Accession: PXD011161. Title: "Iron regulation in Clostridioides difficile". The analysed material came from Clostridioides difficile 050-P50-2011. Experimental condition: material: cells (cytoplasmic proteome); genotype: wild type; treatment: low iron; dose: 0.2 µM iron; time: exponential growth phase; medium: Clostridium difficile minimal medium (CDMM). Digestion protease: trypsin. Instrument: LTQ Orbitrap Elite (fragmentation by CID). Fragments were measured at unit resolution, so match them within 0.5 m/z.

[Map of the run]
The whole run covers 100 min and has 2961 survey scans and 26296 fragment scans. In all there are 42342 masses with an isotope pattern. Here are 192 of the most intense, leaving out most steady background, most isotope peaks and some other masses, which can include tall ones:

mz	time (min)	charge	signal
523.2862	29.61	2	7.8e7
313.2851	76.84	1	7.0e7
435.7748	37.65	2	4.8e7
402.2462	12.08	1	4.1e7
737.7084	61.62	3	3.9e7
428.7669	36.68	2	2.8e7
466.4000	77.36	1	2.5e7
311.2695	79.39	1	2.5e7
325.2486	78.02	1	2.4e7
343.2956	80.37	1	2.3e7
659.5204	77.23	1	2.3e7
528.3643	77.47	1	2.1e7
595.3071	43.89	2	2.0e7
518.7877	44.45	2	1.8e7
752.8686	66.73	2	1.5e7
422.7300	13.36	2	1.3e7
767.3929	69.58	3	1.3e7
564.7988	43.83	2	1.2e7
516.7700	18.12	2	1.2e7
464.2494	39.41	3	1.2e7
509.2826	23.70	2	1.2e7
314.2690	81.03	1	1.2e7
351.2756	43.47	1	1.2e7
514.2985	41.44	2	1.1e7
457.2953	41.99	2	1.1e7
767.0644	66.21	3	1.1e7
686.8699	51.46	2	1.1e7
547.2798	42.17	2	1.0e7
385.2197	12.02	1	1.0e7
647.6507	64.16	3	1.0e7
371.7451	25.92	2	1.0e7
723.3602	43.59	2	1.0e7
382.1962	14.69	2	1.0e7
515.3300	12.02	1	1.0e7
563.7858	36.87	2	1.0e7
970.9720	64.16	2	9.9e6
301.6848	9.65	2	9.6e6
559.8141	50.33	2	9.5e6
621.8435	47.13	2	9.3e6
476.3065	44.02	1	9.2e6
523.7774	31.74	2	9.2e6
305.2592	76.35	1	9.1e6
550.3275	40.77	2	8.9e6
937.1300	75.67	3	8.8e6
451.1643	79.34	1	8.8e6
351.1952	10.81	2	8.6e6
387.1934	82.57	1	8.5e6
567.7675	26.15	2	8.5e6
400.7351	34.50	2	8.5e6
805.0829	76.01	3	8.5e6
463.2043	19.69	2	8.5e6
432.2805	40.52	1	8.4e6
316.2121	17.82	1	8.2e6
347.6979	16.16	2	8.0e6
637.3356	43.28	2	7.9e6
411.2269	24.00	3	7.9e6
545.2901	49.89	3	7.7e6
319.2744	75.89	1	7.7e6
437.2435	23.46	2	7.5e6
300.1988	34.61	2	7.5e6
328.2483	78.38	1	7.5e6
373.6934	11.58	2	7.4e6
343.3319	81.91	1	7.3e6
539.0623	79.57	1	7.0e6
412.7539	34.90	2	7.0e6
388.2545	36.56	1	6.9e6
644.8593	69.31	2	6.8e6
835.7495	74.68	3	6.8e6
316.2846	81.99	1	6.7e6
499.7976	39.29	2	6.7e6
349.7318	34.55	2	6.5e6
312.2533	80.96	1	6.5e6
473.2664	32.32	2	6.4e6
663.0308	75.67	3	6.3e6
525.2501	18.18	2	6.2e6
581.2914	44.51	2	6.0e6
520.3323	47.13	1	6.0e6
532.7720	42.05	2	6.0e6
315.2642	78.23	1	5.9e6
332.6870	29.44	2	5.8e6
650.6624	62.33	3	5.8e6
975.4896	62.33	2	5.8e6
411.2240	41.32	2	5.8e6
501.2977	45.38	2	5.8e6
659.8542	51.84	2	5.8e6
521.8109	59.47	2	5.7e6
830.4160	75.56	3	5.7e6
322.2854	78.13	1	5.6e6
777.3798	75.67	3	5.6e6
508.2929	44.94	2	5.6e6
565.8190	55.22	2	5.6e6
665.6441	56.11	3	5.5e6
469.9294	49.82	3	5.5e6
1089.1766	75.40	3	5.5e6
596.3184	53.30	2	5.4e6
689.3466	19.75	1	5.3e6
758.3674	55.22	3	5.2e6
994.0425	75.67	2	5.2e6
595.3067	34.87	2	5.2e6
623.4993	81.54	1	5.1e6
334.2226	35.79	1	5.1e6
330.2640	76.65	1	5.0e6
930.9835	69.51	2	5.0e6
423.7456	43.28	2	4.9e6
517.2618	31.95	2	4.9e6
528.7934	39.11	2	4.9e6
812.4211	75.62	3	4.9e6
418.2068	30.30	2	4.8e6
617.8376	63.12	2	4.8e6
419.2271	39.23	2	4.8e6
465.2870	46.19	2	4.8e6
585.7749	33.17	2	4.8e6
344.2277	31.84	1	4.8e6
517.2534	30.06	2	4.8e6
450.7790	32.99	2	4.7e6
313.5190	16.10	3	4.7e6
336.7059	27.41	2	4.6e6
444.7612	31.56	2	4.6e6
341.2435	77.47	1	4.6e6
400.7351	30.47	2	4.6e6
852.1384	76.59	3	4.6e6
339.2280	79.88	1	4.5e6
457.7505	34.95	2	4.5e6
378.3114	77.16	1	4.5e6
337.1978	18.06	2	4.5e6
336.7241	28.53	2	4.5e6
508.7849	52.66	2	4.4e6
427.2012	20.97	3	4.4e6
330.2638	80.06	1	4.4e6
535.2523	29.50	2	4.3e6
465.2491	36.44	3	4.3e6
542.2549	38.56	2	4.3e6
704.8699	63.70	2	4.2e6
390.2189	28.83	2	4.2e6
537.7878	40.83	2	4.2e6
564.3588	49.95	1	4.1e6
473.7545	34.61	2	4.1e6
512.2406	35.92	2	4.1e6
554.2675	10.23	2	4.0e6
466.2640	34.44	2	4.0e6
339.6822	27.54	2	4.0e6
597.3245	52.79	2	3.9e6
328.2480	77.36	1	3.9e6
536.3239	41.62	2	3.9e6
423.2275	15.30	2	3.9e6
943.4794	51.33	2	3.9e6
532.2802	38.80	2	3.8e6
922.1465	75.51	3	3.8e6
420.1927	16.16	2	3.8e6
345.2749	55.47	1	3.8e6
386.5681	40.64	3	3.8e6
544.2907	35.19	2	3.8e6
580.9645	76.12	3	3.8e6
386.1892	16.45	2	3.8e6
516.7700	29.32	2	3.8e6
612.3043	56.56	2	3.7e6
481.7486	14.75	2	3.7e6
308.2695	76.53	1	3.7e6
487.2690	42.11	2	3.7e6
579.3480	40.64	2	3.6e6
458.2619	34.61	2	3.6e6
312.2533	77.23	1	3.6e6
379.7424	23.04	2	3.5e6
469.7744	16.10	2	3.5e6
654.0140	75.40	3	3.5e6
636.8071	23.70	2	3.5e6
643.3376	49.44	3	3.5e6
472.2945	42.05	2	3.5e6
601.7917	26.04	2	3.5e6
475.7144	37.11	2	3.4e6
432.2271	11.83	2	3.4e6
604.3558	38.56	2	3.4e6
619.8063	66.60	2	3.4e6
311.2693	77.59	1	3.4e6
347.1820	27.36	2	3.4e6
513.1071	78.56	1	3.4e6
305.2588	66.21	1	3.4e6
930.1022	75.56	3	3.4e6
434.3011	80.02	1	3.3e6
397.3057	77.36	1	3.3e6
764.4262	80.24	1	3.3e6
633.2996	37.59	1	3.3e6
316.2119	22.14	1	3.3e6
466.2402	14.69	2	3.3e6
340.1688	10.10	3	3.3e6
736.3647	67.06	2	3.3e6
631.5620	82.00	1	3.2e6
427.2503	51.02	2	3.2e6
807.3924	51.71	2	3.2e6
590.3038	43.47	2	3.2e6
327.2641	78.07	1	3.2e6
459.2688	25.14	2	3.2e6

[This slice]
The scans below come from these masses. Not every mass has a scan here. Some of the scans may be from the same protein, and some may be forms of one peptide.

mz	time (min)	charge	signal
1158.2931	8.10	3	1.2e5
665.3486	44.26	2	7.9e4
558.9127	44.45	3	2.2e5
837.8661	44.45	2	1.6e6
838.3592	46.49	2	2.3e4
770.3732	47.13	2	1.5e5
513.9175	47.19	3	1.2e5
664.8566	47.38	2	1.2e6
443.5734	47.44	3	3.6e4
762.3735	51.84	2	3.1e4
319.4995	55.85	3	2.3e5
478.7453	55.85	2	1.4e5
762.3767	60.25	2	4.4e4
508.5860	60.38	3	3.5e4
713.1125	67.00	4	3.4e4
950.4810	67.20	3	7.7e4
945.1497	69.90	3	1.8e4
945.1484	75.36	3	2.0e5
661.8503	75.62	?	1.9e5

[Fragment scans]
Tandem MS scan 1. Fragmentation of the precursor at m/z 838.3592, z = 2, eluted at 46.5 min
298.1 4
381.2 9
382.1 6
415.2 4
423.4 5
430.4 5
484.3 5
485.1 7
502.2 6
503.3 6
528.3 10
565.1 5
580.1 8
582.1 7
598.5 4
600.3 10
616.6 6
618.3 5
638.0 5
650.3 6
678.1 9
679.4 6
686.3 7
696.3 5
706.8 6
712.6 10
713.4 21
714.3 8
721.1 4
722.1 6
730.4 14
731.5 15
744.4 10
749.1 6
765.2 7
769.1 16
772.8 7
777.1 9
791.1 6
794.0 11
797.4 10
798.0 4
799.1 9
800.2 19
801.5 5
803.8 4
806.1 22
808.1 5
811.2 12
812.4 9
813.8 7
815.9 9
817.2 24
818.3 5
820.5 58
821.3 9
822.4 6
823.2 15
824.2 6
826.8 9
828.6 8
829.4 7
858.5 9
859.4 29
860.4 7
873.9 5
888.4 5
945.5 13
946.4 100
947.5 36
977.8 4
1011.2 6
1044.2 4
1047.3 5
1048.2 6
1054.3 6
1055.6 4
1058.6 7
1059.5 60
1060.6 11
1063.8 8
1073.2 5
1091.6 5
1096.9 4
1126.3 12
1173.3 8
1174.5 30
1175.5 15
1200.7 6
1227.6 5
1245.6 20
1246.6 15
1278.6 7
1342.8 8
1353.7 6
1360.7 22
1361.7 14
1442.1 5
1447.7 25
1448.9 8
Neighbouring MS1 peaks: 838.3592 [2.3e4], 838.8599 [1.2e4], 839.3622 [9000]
Peptide: NNSDADLSN[Deamidated]DTFYAK
Certainty: 0.95
Not ruled out: none
Source protein: Calcium-binding adhesion protein (CD630_27970, Q183N3)
Labelled peaks:
* 298.1 = b3-H2O
* 381.2 = y3
* 484.3 = b5-H2O
* 485.1 = b5-NH3
* 502.2 = b5
* 528.3 = y4
* 600.3 = b6-NH3
* 713.4 = b7-NH3
* 714.3 = b7-NH3 13C
* 730.4 = b7
* 744.4 = y6
* 800.2 = b8-NH3
* 817.2 = b8
* 818.3 = b8 13C
* 859.4 = y7
* 860.4 = y7 13C
* 946.4 = y8
* 947.5 = y8 13C
* 1059.5 = y9
* 1060.6 = y9 13C
* 1174.5 = y10
* 1175.5 = y10 13C
* 1227.6 = y11-H2O
* 1245.6 = y11
* 1246.6 = y11 13C
* 1278.6 = b12-NH3
* 1360.7 = y12
* 1361.7 = y12 13C
* 1447.7 = y13
* 1448.9 = y13 13C

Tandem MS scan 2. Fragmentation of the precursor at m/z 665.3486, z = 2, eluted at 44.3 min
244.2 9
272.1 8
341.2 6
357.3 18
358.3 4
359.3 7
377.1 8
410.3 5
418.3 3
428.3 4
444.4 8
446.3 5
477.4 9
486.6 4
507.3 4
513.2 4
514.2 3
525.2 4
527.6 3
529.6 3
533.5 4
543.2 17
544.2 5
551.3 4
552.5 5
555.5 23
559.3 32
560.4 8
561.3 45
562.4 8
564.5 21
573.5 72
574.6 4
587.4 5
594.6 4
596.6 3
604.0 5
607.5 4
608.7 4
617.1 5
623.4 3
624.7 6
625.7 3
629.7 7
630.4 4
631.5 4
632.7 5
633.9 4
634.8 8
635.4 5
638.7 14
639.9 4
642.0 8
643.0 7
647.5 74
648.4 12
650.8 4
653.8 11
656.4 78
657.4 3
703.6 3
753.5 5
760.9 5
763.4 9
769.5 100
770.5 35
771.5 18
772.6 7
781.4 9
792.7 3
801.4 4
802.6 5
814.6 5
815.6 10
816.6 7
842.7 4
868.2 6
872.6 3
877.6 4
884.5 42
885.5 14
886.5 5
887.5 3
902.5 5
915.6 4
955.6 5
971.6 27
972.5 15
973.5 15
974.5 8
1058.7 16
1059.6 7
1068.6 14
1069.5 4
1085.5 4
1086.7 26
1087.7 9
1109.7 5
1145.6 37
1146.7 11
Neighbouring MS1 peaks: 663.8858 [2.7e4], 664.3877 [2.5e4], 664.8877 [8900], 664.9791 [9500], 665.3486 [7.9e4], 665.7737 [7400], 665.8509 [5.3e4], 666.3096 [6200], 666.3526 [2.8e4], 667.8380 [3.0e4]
Peptide: ALSSSDPIN[Deamidated]SLPK
Certainty: 0.98
Not ruled out: none
Source protein: Calcium-binding adhesion protein (CD630_27970, Q183N3)
Labelled peaks:
* 244.2 = y2 or a3
* 341.2 = b4-H2O
* 357.3 = y3
* 358.3 = y3 13C
* 359.3 = b4
* 418.3 = a5
* 428.3 = b5-H2O
* 444.4 = y4
* 446.3 = b5
* 477.4 = y9-H2O^2
* 543.2 = b6-H2O
* 544.2 = b6-H2O 13C
* 559.3 = y5
* 560.4 = y5 13C
* 561.3 = b6
* 562.4 = b6 13C
* 564.5 = y11-H2O^2
* 573.5 = y11^2
* 656.4 = precursor-H2O^2
* 753.5 = b8-H2O
* 769.5 = y7
* 770.5 = y7 13C
* 771.5 = b8
* 772.6 = b8 13C
* 884.5 = y8
* 885.5 = y8 13C
* 971.6 = y9
* 972.5 = y9 13C
* 973.5 = b10
* 974.5 = b10 13C
* 1058.7 = y10
* 1059.6 = y10 13C
* 1068.6 = b11-H2O
* 1086.7 = b11
* 1087.7 = b11 13C
* 1145.6 = y11
* 1146.7 = y11 13C

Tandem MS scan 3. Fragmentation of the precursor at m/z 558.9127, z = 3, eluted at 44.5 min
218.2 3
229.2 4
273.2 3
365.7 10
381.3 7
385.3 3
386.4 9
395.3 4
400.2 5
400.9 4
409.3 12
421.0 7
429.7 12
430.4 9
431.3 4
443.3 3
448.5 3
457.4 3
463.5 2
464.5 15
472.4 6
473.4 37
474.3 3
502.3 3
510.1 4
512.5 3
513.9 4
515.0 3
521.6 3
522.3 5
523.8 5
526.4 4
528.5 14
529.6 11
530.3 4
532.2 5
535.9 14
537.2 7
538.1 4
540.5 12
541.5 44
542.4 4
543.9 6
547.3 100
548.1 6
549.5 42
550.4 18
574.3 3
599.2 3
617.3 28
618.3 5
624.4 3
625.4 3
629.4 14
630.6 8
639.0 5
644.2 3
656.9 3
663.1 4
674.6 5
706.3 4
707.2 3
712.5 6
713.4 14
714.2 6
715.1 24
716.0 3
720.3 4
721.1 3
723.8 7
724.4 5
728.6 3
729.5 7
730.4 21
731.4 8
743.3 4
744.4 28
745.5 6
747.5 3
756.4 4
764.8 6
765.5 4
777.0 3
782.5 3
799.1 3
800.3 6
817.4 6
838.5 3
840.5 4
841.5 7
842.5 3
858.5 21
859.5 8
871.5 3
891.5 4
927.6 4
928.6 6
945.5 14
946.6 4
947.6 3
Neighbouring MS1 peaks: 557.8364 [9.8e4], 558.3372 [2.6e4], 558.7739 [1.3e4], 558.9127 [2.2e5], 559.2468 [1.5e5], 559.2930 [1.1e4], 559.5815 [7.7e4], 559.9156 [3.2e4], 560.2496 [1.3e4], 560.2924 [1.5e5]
Against scan 1, the neutral mass is about 0.99 Da lighter. Recurring here: scan 1's b5, b7, b8, y3, y4 and y6.
Peptide: NNSDADLSNDTFYAK
Certainty: 0.99
Not ruled out: none
Source protein: Calcium-binding adhesion protein (CD630_27970, Q183N3)
Labelled peaks:
* 218.2 = y2
* 229.2 = b2
* 365.7 = b7^2
* 381.3 = y3
* 409.3 = b8^2
* 429.7 = y7^2
* 464.5 = y8-H2O^2
* 473.4 = y8^2
* 502.3 = b5
* 528.5 = y4
* 617.3 = b6
* 618.3 = b6 13C
* 629.4 = y5
* 713.4 = b7-NH3
* 715.1 = y13-H2O^2
* 730.4 = b7
* 731.4 = b7 13C
* 744.4 = y6
* 745.5 = y6 13C
* 817.4 = b8
* 858.5 = y7
* 859.5 = y7 13C
* 945.5 = y8
* 946.6 = y8 13C

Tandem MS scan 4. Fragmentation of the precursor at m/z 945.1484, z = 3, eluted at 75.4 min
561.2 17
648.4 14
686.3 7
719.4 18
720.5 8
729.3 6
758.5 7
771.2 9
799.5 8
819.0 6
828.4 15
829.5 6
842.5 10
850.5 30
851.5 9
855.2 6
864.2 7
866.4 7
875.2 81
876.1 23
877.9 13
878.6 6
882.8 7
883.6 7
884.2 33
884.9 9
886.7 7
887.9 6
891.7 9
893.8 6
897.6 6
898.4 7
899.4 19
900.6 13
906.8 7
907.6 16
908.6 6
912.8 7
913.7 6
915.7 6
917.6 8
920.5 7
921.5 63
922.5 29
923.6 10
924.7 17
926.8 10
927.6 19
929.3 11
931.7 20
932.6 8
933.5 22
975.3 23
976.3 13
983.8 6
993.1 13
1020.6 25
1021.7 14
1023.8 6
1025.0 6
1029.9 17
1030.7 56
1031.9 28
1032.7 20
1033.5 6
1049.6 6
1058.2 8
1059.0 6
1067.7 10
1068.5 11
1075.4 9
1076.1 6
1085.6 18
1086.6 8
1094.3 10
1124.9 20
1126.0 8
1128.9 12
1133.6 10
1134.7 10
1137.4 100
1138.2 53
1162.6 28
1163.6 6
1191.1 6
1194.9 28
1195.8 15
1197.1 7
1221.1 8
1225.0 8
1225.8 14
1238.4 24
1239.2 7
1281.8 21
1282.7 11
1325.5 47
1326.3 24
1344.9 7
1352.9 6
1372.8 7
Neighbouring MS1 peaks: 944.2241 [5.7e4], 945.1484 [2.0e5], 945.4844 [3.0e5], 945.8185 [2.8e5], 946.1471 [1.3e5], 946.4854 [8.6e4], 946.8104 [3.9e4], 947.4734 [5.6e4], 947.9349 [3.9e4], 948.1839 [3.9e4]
Peptide: ALSSSDPINSLPKDQM[Oxidation]LVAMASSVVEK
Certainty: 0.99
Not ruled out: none
Source protein: Calcium-binding adhesion protein (CD630_27970, Q183N3)
Labelled peaks:
* 561.2 = b6 or y5
* 648.4 = y6
* 719.4 = y7
* 720.5 = y7 13C
* 771.2 = b8
* 850.5 = y8
* 851.5 = y8 13C
* 875.2 = y16^2
* 884.2 = y25^3
* 907.6 = b17^2
* 921.5 = y9
* 922.5 = y9 13C
* 931.7 = y17^2
* 975.3 = y18^2
* 1020.6 = y10
* 1021.7 = y10 13C
* 1058.2 = b20^2
* 1068.5 = b11-NH3
* 1085.6 = b11
* 1086.6 = b11 13C
* 1133.6 = y11
* 1137.4 = y21^2 or b22^2
* 1194.9 = y22^2
* 1238.4 = y23^2
* 1281.8 = y24^2
* 1325.5 = y25^2

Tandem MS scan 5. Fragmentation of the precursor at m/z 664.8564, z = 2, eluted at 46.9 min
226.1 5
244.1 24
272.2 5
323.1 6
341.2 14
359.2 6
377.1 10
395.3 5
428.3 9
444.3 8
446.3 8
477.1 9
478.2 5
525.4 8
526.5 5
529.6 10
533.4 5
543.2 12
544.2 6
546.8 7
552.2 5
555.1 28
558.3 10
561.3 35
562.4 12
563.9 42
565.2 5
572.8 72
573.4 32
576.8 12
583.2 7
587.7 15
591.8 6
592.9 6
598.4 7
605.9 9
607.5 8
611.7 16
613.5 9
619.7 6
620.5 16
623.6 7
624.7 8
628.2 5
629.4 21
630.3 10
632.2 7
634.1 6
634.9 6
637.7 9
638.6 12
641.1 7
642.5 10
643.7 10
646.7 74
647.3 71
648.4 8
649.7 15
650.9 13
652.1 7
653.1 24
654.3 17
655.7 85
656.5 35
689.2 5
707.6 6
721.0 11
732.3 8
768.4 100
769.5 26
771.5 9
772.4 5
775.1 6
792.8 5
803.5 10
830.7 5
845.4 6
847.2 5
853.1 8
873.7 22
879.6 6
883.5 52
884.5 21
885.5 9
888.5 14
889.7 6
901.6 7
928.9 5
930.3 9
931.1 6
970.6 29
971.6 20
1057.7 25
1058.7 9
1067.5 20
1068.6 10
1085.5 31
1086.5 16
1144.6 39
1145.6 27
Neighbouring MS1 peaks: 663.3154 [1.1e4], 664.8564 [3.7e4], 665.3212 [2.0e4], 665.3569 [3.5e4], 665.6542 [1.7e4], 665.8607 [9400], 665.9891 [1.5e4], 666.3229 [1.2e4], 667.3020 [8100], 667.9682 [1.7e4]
Relative to scan 2, the neutral mass is about 0.98 Da lighter. The peaks in common include that scan's b4, b5, b6, b8 and y4.
Peptide: ALSSSDPINSLPK
Certainty: 0.99
Not ruled out: none
Source protein: Calcium-binding adhesion protein (CD630_27970, Q183N3)
Labelled peaks:
* 226.1 = y2-H2O
* 244.1 = y2 or a3
* 272.2 = b3
* 341.2 = b4-H2O
* 359.2 = b4
* 428.3 = b5-H2O
* 444.3 = y4
* 446.3 = b5
* 543.2 = b6-H2O
* 544.2 = b6-H2O 13C
* 558.3 = y5
* 561.3 = b6
* 562.4 = b6 13C
* 572.8 = y11^2
* 629.4 = y12^2
* 655.7 = precursor-H2O^2
* 768.4 = y7
* 769.5 = y7 13C
* 771.5 = b8
* 772.4 = b8 13C
* 883.5 = y8
* 884.5 = y8 13C
* 970.6 = y9
* 971.6 = y9 13C
* 1057.7 = y10
* 1058.7 = y10 13C
* 1067.5 = b11-H2O
* 1068.6 = b11-H2O 13C
* 1085.5 = b11
* 1086.5 = b11 13C
* 1144.6 = y11
* 1145.6 = y11 13C

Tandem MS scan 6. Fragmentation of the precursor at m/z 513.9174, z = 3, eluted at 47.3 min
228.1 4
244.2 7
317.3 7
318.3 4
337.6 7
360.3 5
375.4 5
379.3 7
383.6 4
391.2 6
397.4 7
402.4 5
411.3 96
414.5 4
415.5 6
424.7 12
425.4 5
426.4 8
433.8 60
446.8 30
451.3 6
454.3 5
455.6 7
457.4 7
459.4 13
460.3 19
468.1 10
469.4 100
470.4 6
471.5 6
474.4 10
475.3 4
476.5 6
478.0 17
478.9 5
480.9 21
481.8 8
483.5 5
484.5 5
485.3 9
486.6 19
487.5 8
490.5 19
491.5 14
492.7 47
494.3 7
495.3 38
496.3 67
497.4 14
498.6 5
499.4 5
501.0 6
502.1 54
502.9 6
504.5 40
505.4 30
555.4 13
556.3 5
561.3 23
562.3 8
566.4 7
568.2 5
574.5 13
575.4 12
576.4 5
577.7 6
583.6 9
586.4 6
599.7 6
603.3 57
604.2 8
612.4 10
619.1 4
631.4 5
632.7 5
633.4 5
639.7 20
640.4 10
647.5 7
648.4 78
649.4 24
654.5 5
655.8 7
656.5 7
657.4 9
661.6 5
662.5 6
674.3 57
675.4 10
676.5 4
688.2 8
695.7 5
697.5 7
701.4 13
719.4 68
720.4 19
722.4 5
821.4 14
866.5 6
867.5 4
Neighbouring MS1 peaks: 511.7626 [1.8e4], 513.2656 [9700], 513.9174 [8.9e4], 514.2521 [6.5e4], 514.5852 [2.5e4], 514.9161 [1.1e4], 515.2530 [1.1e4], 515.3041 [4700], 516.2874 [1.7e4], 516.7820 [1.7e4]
Relative to scan 4, this peptide measures about 1293.69 Da lighter. Recurring here: scan 4's y6 and y7. Shifted by that mass, divided by the ion's charge: that scan's b20^2 to 411.3 (b7^2 here).
Peptide: DQM[Oxidation]LVAM[Oxidation]ASSVVEK
Certainty: 0.99
Not ruled out: none
Source protein: Calcium-binding adhesion protein (CD630_27970, Q183N3)
Labelled peaks:
* 244.2 = b2
* 391.2 = b3
* 411.3 = b7^2
* 433.8 = y8^2
* 446.8 = b8^2
* 460.3 = y9-H2O^2
* 469.4 = y9^2
* 474.4 = y4
* 490.5 = b9^2
* 561.3 = y5
* 562.3 = y5 13C
* 574.5 = b11-H2O^2
* 603.3 = b5
* 604.2 = b5 13C
* 648.4 = y6
* 649.4 = y6 13C
* 657.4 = b6-NH3
* 674.3 = b6
* 675.4 = b6 13C
* 701.4 = y7-H2O
* 719.4 = y7
* 720.4 = y7 13C
* 821.4 = b7
* 866.5 = y8

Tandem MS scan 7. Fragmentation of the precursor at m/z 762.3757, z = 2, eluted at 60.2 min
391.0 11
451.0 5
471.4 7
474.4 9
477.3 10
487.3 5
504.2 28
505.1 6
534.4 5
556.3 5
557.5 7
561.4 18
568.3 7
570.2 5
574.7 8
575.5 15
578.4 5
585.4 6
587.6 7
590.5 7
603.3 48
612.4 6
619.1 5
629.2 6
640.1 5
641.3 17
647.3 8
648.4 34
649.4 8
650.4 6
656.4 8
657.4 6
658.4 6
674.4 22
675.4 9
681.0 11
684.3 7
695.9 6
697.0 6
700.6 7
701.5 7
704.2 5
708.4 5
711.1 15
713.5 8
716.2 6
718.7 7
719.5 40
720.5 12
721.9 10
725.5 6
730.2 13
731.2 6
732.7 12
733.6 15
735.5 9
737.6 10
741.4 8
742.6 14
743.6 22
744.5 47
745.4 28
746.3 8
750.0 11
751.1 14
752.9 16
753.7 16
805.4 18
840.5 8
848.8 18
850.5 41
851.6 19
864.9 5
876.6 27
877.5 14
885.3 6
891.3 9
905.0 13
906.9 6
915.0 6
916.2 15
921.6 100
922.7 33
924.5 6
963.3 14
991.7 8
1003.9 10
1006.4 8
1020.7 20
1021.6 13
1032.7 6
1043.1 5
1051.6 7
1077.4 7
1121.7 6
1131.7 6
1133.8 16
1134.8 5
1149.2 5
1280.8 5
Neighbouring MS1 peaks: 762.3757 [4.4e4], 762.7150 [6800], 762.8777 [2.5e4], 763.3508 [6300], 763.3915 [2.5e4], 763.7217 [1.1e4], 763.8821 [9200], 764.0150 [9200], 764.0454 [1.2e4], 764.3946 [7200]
Relative to scan 6, the neutral mass is about 15.99 Da lighter. Recurring here: scan 6's b5, b6, y4, y5, y6 and y7. Moved by the same mass: scan 6's b7 to 805.4, y8 to 850.5.
Peptide: DQM[Oxidation]LVAMASSVVEK
Certainty: 0.99
Not ruled out: none
Source protein: Calcium-binding adhesion protein (CD630_27970, Q183N3)
Labelled peaks:
* 474.4 = y4
* 487.3 = b4-NH3
* 504.2 = b4
* 505.1 = b4 13C
* 561.4 = y5
* 585.4 = b5-H2O
* 603.3 = b5
* 648.4 = y6
* 649.4 = y6 13C
* 656.4 = b6-H2O
* 674.4 = b6
* 675.4 = b6 13C
* 701.5 = y7-H2O
* 719.5 = y7
* 720.5 = y7 13C
* 753.7 = precursor-H2O^2
* 805.4 = b7
* 850.5 = y8
* 851.6 = y8 13C
* 876.6 = b8
* 877.5 = b8 13C
* 921.6 = y9
* 922.7 = y9 13C
* 1020.7 = y10
* 1021.6 = y10 13C
* 1133.8 = y11
* 1134.8 = y11 13C
* 1280.8 = y12

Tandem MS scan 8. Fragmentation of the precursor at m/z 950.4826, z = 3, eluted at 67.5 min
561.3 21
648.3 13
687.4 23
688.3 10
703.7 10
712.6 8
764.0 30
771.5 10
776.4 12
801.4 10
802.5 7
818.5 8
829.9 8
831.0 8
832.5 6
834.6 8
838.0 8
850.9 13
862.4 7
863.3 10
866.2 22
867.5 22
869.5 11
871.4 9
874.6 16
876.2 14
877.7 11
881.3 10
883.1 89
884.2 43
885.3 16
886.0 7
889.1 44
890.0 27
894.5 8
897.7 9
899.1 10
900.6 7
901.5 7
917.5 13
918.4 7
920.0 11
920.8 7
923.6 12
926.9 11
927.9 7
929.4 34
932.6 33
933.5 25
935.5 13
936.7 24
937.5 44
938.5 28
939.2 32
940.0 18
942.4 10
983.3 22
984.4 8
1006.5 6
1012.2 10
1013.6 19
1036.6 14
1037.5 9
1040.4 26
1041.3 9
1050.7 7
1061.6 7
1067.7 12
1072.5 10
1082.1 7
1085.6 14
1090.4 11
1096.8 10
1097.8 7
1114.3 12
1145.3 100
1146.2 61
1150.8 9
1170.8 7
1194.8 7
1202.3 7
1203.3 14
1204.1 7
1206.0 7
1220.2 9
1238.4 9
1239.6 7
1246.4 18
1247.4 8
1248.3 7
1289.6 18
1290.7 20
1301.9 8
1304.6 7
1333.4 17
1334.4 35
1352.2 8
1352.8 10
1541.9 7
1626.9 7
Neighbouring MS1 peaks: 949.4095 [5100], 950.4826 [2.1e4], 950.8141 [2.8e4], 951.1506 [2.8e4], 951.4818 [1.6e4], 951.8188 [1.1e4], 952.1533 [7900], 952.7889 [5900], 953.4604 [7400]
Relative to scan 4, this peptide measures about 16.00 Da heavier. Shared peaks include scan 4's b8, b11 and y6. Moved by the same mass, divided by the ion's charge: scan 4's y8 to 866.2, y9 to 937.5, y10 to 1036.6, y16^2 to 883.1, y17^2 to 939.2.
Peptide: ALSSSDPINSLPKDQM[Oxidation]LVAM[Oxidation]ASSVVEK
Certainty: 0.99
Not ruled out: none
Source protein: Calcium-binding adhesion protein (CD630_27970, Q183N3)
Labelled peaks:
* 561.3 = y5 or b6
* 648.3 = y6
* 771.5 = b8
* 834.6 = y15^2
* 850.9 = b16^2
* 866.2 = y8
* 883.1 = y16^2
* 889.1 = y25^3
* 937.5 = y9
* 938.5 = y9 13C
* 939.2 = y17^2
* 983.3 = y18^2 or b19-H2O^2
* 1036.6 = y10
* 1037.5 = y10 13C
* 1040.4 = y19^2
* 1085.6 = b11
* 1096.8 = y20^2
* 1145.3 = y21^2 or b22^2
* 1238.4 = b24^2
* 1246.4 = y23^2
* 1289.6 = y24^2
* 1333.4 = y25^2
* 1352.2 = b26^2

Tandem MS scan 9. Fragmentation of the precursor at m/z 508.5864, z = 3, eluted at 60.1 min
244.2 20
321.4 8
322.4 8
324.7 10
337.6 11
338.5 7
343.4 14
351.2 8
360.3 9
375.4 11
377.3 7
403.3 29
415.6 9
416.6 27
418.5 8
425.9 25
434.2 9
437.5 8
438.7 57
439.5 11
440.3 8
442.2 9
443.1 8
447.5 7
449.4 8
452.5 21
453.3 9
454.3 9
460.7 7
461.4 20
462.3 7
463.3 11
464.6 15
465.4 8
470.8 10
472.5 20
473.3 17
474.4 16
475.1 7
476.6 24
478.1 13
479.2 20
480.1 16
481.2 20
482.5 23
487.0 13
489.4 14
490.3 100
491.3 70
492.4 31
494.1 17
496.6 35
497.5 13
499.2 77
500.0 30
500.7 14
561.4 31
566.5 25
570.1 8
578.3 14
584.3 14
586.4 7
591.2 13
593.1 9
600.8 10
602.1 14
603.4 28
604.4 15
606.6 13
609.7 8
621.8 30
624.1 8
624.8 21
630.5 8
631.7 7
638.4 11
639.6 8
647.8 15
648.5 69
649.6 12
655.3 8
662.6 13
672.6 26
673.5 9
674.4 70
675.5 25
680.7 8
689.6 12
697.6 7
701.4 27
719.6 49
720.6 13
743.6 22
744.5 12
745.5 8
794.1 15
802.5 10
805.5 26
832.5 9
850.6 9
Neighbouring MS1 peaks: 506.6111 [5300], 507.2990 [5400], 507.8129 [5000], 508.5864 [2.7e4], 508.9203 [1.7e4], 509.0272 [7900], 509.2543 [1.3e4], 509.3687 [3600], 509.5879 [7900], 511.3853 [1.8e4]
The same neutral mass as scan 7, in a different charge state and at about the same time. The peaks in common include that scan's b5, b6, b7, y4, y5, y6, y7 and y8.
Peptide: DQM[Oxidation]LVAMASSVVEK
Certainty: 0.99
Not ruled out: none
Source protein: Calcium-binding adhesion protein (CD630_27970, Q183N3)
Labelled peaks:
* 244.2 = b2
* 351.2 = y7-H2O^2
* 360.3 = y7^2
* 375.4 = y3
* 403.3 = b7^2
* 425.9 = y8^2
* 438.7 = b8^2
* 461.4 = y9^2
* 474.4 = y4
* 482.5 = b9^2
* 561.4 = y5
* 586.4 = b5-NH3
* 603.4 = b5
* 624.8 = b12^2
* 630.5 = y6-H2O
* 648.5 = y6
* 649.6 = y6 13C
* 674.4 = b6
* 675.5 = b6 13C
* 689.6 = b13^2
* 719.6 = y7
* 720.6 = y7 13C
* 805.5 = b7
* 850.6 = y8

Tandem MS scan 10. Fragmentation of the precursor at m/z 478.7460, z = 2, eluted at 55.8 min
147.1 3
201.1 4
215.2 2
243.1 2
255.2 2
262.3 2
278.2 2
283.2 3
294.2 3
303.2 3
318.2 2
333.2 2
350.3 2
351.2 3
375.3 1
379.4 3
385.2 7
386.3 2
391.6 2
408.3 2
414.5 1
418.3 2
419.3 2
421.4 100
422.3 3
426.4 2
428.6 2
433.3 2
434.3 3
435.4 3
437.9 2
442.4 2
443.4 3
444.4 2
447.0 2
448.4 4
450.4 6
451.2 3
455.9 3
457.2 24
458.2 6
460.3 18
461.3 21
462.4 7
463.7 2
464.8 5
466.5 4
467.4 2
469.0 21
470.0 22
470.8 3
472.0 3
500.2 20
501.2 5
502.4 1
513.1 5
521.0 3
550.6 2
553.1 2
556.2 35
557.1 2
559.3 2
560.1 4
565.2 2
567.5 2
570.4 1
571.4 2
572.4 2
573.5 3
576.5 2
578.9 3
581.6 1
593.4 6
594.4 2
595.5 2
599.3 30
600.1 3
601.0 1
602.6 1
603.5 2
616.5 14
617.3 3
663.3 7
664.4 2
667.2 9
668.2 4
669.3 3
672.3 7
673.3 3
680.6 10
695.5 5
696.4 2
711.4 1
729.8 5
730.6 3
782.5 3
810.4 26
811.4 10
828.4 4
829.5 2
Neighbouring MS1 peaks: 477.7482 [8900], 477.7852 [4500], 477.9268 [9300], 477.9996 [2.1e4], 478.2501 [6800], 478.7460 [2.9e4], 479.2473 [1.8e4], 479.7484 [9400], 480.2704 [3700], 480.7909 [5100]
Peptide: DLRDYFK
Certainty: 0.90
Not ruled out: none
Source protein: Calcium-binding adhesion protein (CD630_27970, Q183N3)
Labelled peaks:
* 147.1 = y1
* 201.1 = a2
* 294.2 = y2
* 385.2 = b3
* 386.3 = b3 13C
* 421.4 = y6^2
* 457.2 = y3
* 458.2 = y3 13C
* 470.0 = precursor-H2O^2
* 500.2 = b4
* 501.2 = b4 13C
* 663.3 = b5
* 664.4 = b5 13C
* 810.4 = b6
* 811.4 = b6 13C

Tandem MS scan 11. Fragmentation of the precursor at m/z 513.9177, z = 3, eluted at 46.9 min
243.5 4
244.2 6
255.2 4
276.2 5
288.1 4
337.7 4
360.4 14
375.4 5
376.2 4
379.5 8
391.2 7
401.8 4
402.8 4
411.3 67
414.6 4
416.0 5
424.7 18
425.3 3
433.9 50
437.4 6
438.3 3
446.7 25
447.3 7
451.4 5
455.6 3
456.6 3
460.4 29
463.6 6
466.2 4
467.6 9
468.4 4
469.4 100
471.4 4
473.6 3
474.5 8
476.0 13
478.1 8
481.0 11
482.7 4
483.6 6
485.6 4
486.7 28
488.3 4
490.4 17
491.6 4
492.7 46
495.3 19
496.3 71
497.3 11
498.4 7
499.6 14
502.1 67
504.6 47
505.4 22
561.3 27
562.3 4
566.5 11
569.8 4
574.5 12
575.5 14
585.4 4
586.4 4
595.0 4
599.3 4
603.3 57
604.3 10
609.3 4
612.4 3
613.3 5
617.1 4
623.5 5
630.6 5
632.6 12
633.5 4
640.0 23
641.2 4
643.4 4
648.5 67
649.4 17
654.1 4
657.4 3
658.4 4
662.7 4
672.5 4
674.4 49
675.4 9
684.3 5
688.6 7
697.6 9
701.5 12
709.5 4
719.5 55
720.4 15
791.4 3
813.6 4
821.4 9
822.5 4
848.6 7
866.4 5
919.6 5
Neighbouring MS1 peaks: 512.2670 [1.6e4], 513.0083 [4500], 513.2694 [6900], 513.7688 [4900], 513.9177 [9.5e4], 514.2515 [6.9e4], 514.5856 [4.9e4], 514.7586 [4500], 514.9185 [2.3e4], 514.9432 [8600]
Same precursor as scan 6 and at about the same time. Recurring here: that scan's b9^2, y4, y5, y6, y7, y8, y8^2 and y9^2.
Peptide: DQM[Oxidation]LVAM[Oxidation]ASSVVEK
Certainty: 0.99
Not ruled out: none
Source protein: Calcium-binding adhesion protein (CD630_27970, Q183N3)
Labelled peaks:
* 244.2 = b2
* 276.2 = y2
* 360.4 = y7^2
* 375.4 = y3
* 391.2 = b3
* 411.3 = b7^2
* 424.7 = y8-H2O^2
* 433.9 = y8^2
* 446.7 = b8^2
* 460.4 = y9-H2O^2
* 469.4 = y9^2
* 474.5 = y4
* 490.4 = b9^2
* 561.3 = y5
* 562.3 = y5 13C
* 566.5 = y11-H2O^2
* 574.5 = b11-H2O^2
* 575.5 = y11^2
* 603.3 = b5
* 604.3 = b5 13C
* 640.0 = y12-H2O^2
* 648.5 = y6
* 649.4 = y6 13C
* 657.4 = b6-NH3
* 674.4 = b6
* 675.4 = b6 13C
* 697.6 = b13^2
* 719.5 = y7
* 720.4 = y7 13C
* 821.4 = b7
* 822.5 = b7 13C
* 866.4 = y8

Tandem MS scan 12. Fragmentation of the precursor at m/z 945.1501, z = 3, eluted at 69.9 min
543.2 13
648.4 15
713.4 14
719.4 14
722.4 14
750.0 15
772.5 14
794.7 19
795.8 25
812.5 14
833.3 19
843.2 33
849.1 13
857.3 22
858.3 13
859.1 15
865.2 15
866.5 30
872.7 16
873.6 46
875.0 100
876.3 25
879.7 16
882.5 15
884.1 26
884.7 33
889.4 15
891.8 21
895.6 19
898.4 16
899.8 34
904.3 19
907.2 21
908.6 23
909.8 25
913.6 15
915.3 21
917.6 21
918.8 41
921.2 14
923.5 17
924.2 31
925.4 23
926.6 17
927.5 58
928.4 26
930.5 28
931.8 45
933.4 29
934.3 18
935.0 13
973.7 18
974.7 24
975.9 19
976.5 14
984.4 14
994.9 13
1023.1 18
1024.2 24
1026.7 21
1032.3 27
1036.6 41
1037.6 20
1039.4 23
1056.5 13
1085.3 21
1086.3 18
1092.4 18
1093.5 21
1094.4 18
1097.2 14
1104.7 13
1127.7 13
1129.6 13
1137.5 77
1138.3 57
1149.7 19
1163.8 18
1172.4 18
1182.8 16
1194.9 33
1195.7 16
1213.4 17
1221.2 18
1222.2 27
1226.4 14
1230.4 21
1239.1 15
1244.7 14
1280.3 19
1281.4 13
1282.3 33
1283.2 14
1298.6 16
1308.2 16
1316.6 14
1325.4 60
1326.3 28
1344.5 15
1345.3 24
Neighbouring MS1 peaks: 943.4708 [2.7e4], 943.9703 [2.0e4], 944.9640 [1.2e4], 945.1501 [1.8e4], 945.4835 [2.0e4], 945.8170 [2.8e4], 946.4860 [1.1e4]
The same precursor as scan 4, but 5 min earlier. A modification may sit on another residue here, which would move the fragments between the two sites. Recurring here: scan 4's y6, y7, y16^2, y17^2, y22^2 and y25^2.
Peptide: ALSSSDPINSLPKDQMLVAM[Oxidation]ASSVVEK
Certainty: 0.98
Not ruled out: none
Source protein: Calcium-binding adhesion protein (CD630_27970, Q183N3)
Labelled peaks:
* 648.4 = y6
* 713.4 = b14^2
* 719.4 = y7
* 843.2 = b16^2
* 866.5 = y8
* 875.0 = y16^2
* 899.8 = b17^2
* 931.8 = y17^2
* 1032.3 = y19^2
* 1036.6 = y10
* 1037.6 = y10 13C
* 1137.5 = y21^2 or b22^2
* 1149.7 = y11
* 1194.9 = y22^2
* 1230.4 = b24^2
* 1325.4 = y25^2
* 1344.5 = b26^2

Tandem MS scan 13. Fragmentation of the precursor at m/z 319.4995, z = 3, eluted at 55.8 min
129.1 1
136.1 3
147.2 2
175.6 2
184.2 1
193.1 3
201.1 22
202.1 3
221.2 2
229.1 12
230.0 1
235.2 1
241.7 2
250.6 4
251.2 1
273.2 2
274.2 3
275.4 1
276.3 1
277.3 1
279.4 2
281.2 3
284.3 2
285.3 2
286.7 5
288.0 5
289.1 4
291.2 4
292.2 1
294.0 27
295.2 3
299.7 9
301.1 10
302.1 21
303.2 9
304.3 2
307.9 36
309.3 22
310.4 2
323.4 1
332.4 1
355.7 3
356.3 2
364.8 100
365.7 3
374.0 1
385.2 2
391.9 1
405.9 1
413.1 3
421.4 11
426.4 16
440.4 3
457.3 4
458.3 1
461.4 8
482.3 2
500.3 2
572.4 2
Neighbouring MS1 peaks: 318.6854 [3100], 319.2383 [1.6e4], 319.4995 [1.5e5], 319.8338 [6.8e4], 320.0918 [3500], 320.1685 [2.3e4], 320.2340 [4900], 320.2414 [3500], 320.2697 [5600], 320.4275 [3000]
The same neutral mass as scan 10, in a different charge state and at about the same time. Recurring here: that scan's y2, y3 and y6^2.
Peptide: DLRDYFK
Certainty: 0.99
Not ruled out: none
Source protein: Calcium-binding adhesion protein (CD630_27970, Q183N3)
Labelled peaks:
* 136.1 = immonium Y
* 201.1 = a2
* 229.1 = b2
* 250.6 = b4^2
* 286.7 = y4^2
* 294.0 = y2
* 364.8 = y5^2
* 421.4 = y6^2
* 457.3 = y3
* 458.3 = y3 13C
* 482.3 = b4-H2O
* 572.4 = y4

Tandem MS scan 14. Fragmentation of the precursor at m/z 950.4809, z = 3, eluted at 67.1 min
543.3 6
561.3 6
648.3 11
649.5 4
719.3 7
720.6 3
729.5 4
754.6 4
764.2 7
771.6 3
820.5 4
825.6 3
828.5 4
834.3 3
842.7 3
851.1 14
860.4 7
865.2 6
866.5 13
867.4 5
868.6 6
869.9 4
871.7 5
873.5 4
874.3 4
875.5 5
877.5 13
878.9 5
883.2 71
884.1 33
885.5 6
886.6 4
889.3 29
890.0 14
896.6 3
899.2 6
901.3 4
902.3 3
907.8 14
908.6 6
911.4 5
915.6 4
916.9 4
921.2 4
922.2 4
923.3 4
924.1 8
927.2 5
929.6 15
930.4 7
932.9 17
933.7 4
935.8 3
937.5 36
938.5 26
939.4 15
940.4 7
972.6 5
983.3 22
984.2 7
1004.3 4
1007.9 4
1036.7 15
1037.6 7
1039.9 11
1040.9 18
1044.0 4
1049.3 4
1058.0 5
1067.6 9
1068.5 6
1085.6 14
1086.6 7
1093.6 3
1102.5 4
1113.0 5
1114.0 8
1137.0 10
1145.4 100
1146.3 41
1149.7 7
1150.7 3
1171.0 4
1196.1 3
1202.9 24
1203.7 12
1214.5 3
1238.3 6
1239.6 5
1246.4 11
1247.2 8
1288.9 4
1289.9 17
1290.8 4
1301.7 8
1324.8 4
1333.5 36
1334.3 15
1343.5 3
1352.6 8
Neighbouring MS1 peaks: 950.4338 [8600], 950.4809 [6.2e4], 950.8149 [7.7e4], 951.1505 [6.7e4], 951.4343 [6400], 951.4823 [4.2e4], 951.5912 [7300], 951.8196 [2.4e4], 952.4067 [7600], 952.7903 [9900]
The same precursor as scan 8 and at about the same time. The peaks in common include scan 8's y9, y10, y16^2, y19^2, y23^2, y24^2, y25^2 and y25^3.
Peptide: ALSSSDPINSLPKDQM[Oxidation]LVAM[Oxidation]ASSVVEK
Certainty: 0.99
Not ruled out: none
Source protein: Calcium-binding adhesion protein (CD630_27970, Q183N3)
Labelled peaks:
* 648.3 = y6
* 649.5 = y6 13C
* 771.6 = b8
* 851.1 = b16^2
* 866.5 = y8
* 883.2 = y16^2
* 885.5 = b9
* 886.6 = b9 13C
* 889.3 = y25^3
* 907.8 = b17^2
* 937.5 = y9
* 938.5 = y9 13C
* 972.6 = b10
* 983.3 = y18^2
* 1036.7 = y10
* 1037.6 = y10 13C
* 1039.9 = y19^2
* 1067.6 = b11-H2O
* 1068.5 = b11-H2O 13C
* 1085.6 = b11
* 1086.6 = b11 13C
* 1145.4 = y21^2 or b22^2
* 1149.7 = y11
* 1150.7 = y11 13C
* 1202.9 = y22^2
* 1246.4 = y23^2
* 1289.9 = y24^2
* 1333.5 = y25^2
* 1352.6 = b26^2

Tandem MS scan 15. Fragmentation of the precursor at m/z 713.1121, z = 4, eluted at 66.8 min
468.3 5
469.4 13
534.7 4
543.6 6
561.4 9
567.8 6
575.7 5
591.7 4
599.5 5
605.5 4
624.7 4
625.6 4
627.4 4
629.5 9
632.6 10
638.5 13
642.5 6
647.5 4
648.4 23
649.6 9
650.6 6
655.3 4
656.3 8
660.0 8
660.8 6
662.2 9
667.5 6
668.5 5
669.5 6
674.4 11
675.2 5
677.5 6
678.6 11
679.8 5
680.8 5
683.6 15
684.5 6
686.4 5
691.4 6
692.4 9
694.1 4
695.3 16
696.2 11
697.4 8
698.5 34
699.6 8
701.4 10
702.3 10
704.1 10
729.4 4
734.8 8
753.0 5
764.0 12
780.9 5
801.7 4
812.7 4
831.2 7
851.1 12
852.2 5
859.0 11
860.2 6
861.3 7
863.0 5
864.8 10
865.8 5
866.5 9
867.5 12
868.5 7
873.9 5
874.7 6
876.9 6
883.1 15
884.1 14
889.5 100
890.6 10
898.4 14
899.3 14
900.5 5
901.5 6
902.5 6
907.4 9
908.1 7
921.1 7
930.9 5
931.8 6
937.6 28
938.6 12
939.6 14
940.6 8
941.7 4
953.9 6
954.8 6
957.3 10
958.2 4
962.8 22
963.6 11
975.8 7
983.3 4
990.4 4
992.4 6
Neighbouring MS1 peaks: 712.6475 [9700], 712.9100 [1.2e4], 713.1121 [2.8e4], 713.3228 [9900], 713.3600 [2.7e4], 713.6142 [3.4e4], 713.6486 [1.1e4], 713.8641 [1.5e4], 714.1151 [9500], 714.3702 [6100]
Same neutral mass as scan 14, in a different charge state and at about the same time. Recurring here: that scan's b16^2, b17^2, y6, y8, y9, y16^2 and y25^3.
Peptide: ALSSSDPINSLPKDQM[Oxidation]LVAM[Oxidation]ASSVVEK
Certainty: 0.99
Not ruled out: none
Source protein: Calcium-binding adhesion protein (CD630_27970, Q183N3)
Labelled peaks:
* 561.4 = y5 or b6
* 648.4 = y6
* 649.6 = y6 13C
* 701.4 = y7-H2O
* 851.1 = b16^2
* 866.5 = y8
* 867.5 = b9-H2O
* 868.5 = b9-H2O 13C
* 883.1 = y16^2
* 889.5 = y25^3
* 907.4 = b17^2
* 937.6 = y9
* 938.6 = y9 13C
* 939.6 = y17^2
* 957.3 = b18^2

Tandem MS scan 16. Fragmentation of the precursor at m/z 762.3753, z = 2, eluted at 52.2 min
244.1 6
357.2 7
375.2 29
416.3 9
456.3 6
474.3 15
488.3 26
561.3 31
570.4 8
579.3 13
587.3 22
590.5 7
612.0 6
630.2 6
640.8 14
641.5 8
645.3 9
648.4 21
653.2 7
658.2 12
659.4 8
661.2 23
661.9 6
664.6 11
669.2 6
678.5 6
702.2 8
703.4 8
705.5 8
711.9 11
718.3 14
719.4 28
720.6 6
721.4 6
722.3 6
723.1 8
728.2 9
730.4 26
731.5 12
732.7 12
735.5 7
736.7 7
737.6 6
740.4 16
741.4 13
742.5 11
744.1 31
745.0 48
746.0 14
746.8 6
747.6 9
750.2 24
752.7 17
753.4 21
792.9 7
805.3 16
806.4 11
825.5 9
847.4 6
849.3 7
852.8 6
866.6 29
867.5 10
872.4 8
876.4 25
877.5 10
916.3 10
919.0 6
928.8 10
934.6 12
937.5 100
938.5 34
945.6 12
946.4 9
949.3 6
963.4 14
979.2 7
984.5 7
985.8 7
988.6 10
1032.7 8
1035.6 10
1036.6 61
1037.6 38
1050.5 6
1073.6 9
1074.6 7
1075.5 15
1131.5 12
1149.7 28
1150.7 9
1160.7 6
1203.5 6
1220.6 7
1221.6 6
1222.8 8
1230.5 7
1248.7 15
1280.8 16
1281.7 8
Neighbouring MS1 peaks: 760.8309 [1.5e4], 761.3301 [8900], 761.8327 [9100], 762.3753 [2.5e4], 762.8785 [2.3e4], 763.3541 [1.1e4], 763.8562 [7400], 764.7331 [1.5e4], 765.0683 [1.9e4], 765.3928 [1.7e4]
Same precursor as scan 7, but 8 min earlier. A modification may sit on another residue here, which would move the fragments between the two sites. The peaks in common include scan 7's b7, b8, y4, y5, y6, y7 and y12.
Peptide: DQMLVAM[Oxidation]ASSVVEK
Certainty: 0.99
Not ruled out: none
Source protein: Calcium-binding adhesion protein (CD630_27970, Q183N3)
Labelled peaks:
* 244.1 = b2
* 357.2 = b3-H2O
* 375.2 = b3 or y3
* 456.3 = y4-H2O
* 474.3 = y4
* 488.3 = b4
* 561.3 = y5
* 587.3 = b5
* 648.4 = y6
* 658.2 = b6
* 719.4 = y7
* 720.6 = y7 13C
* 753.4 = precursor-H2O^2
* 805.3 = b7
* 866.6 = y8
* 867.5 = y8 13C
* 876.4 = b8
* 877.5 = b8 13C
* 937.5 = y9
* 938.5 = y9 13C
* 963.4 = b9
* 1036.6 = y10
* 1037.6 = y10 13C
* 1050.5 = b10
* 1131.5 = b11-H2O
* 1149.7 = y11
* 1150.7 = y11 13C
* 1248.7 = b12
* 1280.8 = y12
* 1281.7 = y12 13C

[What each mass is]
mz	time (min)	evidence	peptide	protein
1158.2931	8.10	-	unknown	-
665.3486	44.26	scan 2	ALSSSDPIN[Deamidated]SLPK	Calcium-binding adhesion protein (Q183N3)
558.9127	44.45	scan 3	NNSDADLSNDTFYAK	Calcium-binding adhesion protein (Q183N3)
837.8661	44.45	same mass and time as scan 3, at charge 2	NNSDADLSNDTFYAK	Calcium-binding adhesion protein (Q183N3)
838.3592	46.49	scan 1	NNSDADLSN[Deamidated]DTFYAK	Calcium-binding adhesion protein (Q183N3)
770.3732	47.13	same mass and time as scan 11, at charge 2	DQM[Oxidation]LVAM[Oxidation]ASSVVEK	Calcium-binding adhesion protein (Q183N3)
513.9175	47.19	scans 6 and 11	DQM[Oxidation]LVAM[Oxidation]ASSVVEK	Calcium-binding adhesion protein (Q183N3)
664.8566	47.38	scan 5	ALSSSDPINSLPK	Calcium-binding adhesion protein (Q183N3)
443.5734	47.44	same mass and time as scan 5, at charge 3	ALSSSDPINSLPK	Calcium-binding adhesion protein (Q183N3)
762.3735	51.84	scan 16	DQMLVAM[Oxidation]ASSVVEK	Calcium-binding adhesion protein (Q183N3)
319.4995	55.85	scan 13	DLRDYFK	Calcium-binding adhesion protein (Q183N3)
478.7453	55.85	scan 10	DLRDYFK	Calcium-binding adhesion protein (Q183N3)
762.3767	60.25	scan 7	DQM[Oxidation]LVAMASSVVEK	Calcium-binding adhesion protein (Q183N3)
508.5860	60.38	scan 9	DQM[Oxidation]LVAMASSVVEK	Calcium-binding adhesion protein (Q183N3)
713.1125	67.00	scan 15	ALSSSDPINSLPKDQM[Oxidation]LVAM[Oxidation]ASSVVEK	Calcium-binding adhesion protein (Q183N3)
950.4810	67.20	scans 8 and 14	ALSSSDPINSLPKDQM[Oxidation]LVAM[Oxidation]ASSVVEK	Calcium-binding adhesion protein (Q183N3)
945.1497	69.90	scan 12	ALSSSDPINSLPKDQMLVAM[Oxidation]ASSVVEK	Calcium-binding adhesion protein (Q183N3)
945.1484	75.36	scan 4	ALSSSDPINSLPKDQM[Oxidation]LVAMASSVVEK	Calcium-binding adhesion protein (Q183N3)
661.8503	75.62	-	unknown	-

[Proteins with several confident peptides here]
- Scans 1, 2, 3, 4, 5, 6, 7, 8, 9, 10, 11, 12, 13, 14, 15 and 16: 5 peptides of Calcium-binding adhesion protein (CD630_27970, Q183N3). These scans cover residues 1382-1396 and 1403-1436 of its 1987 residues.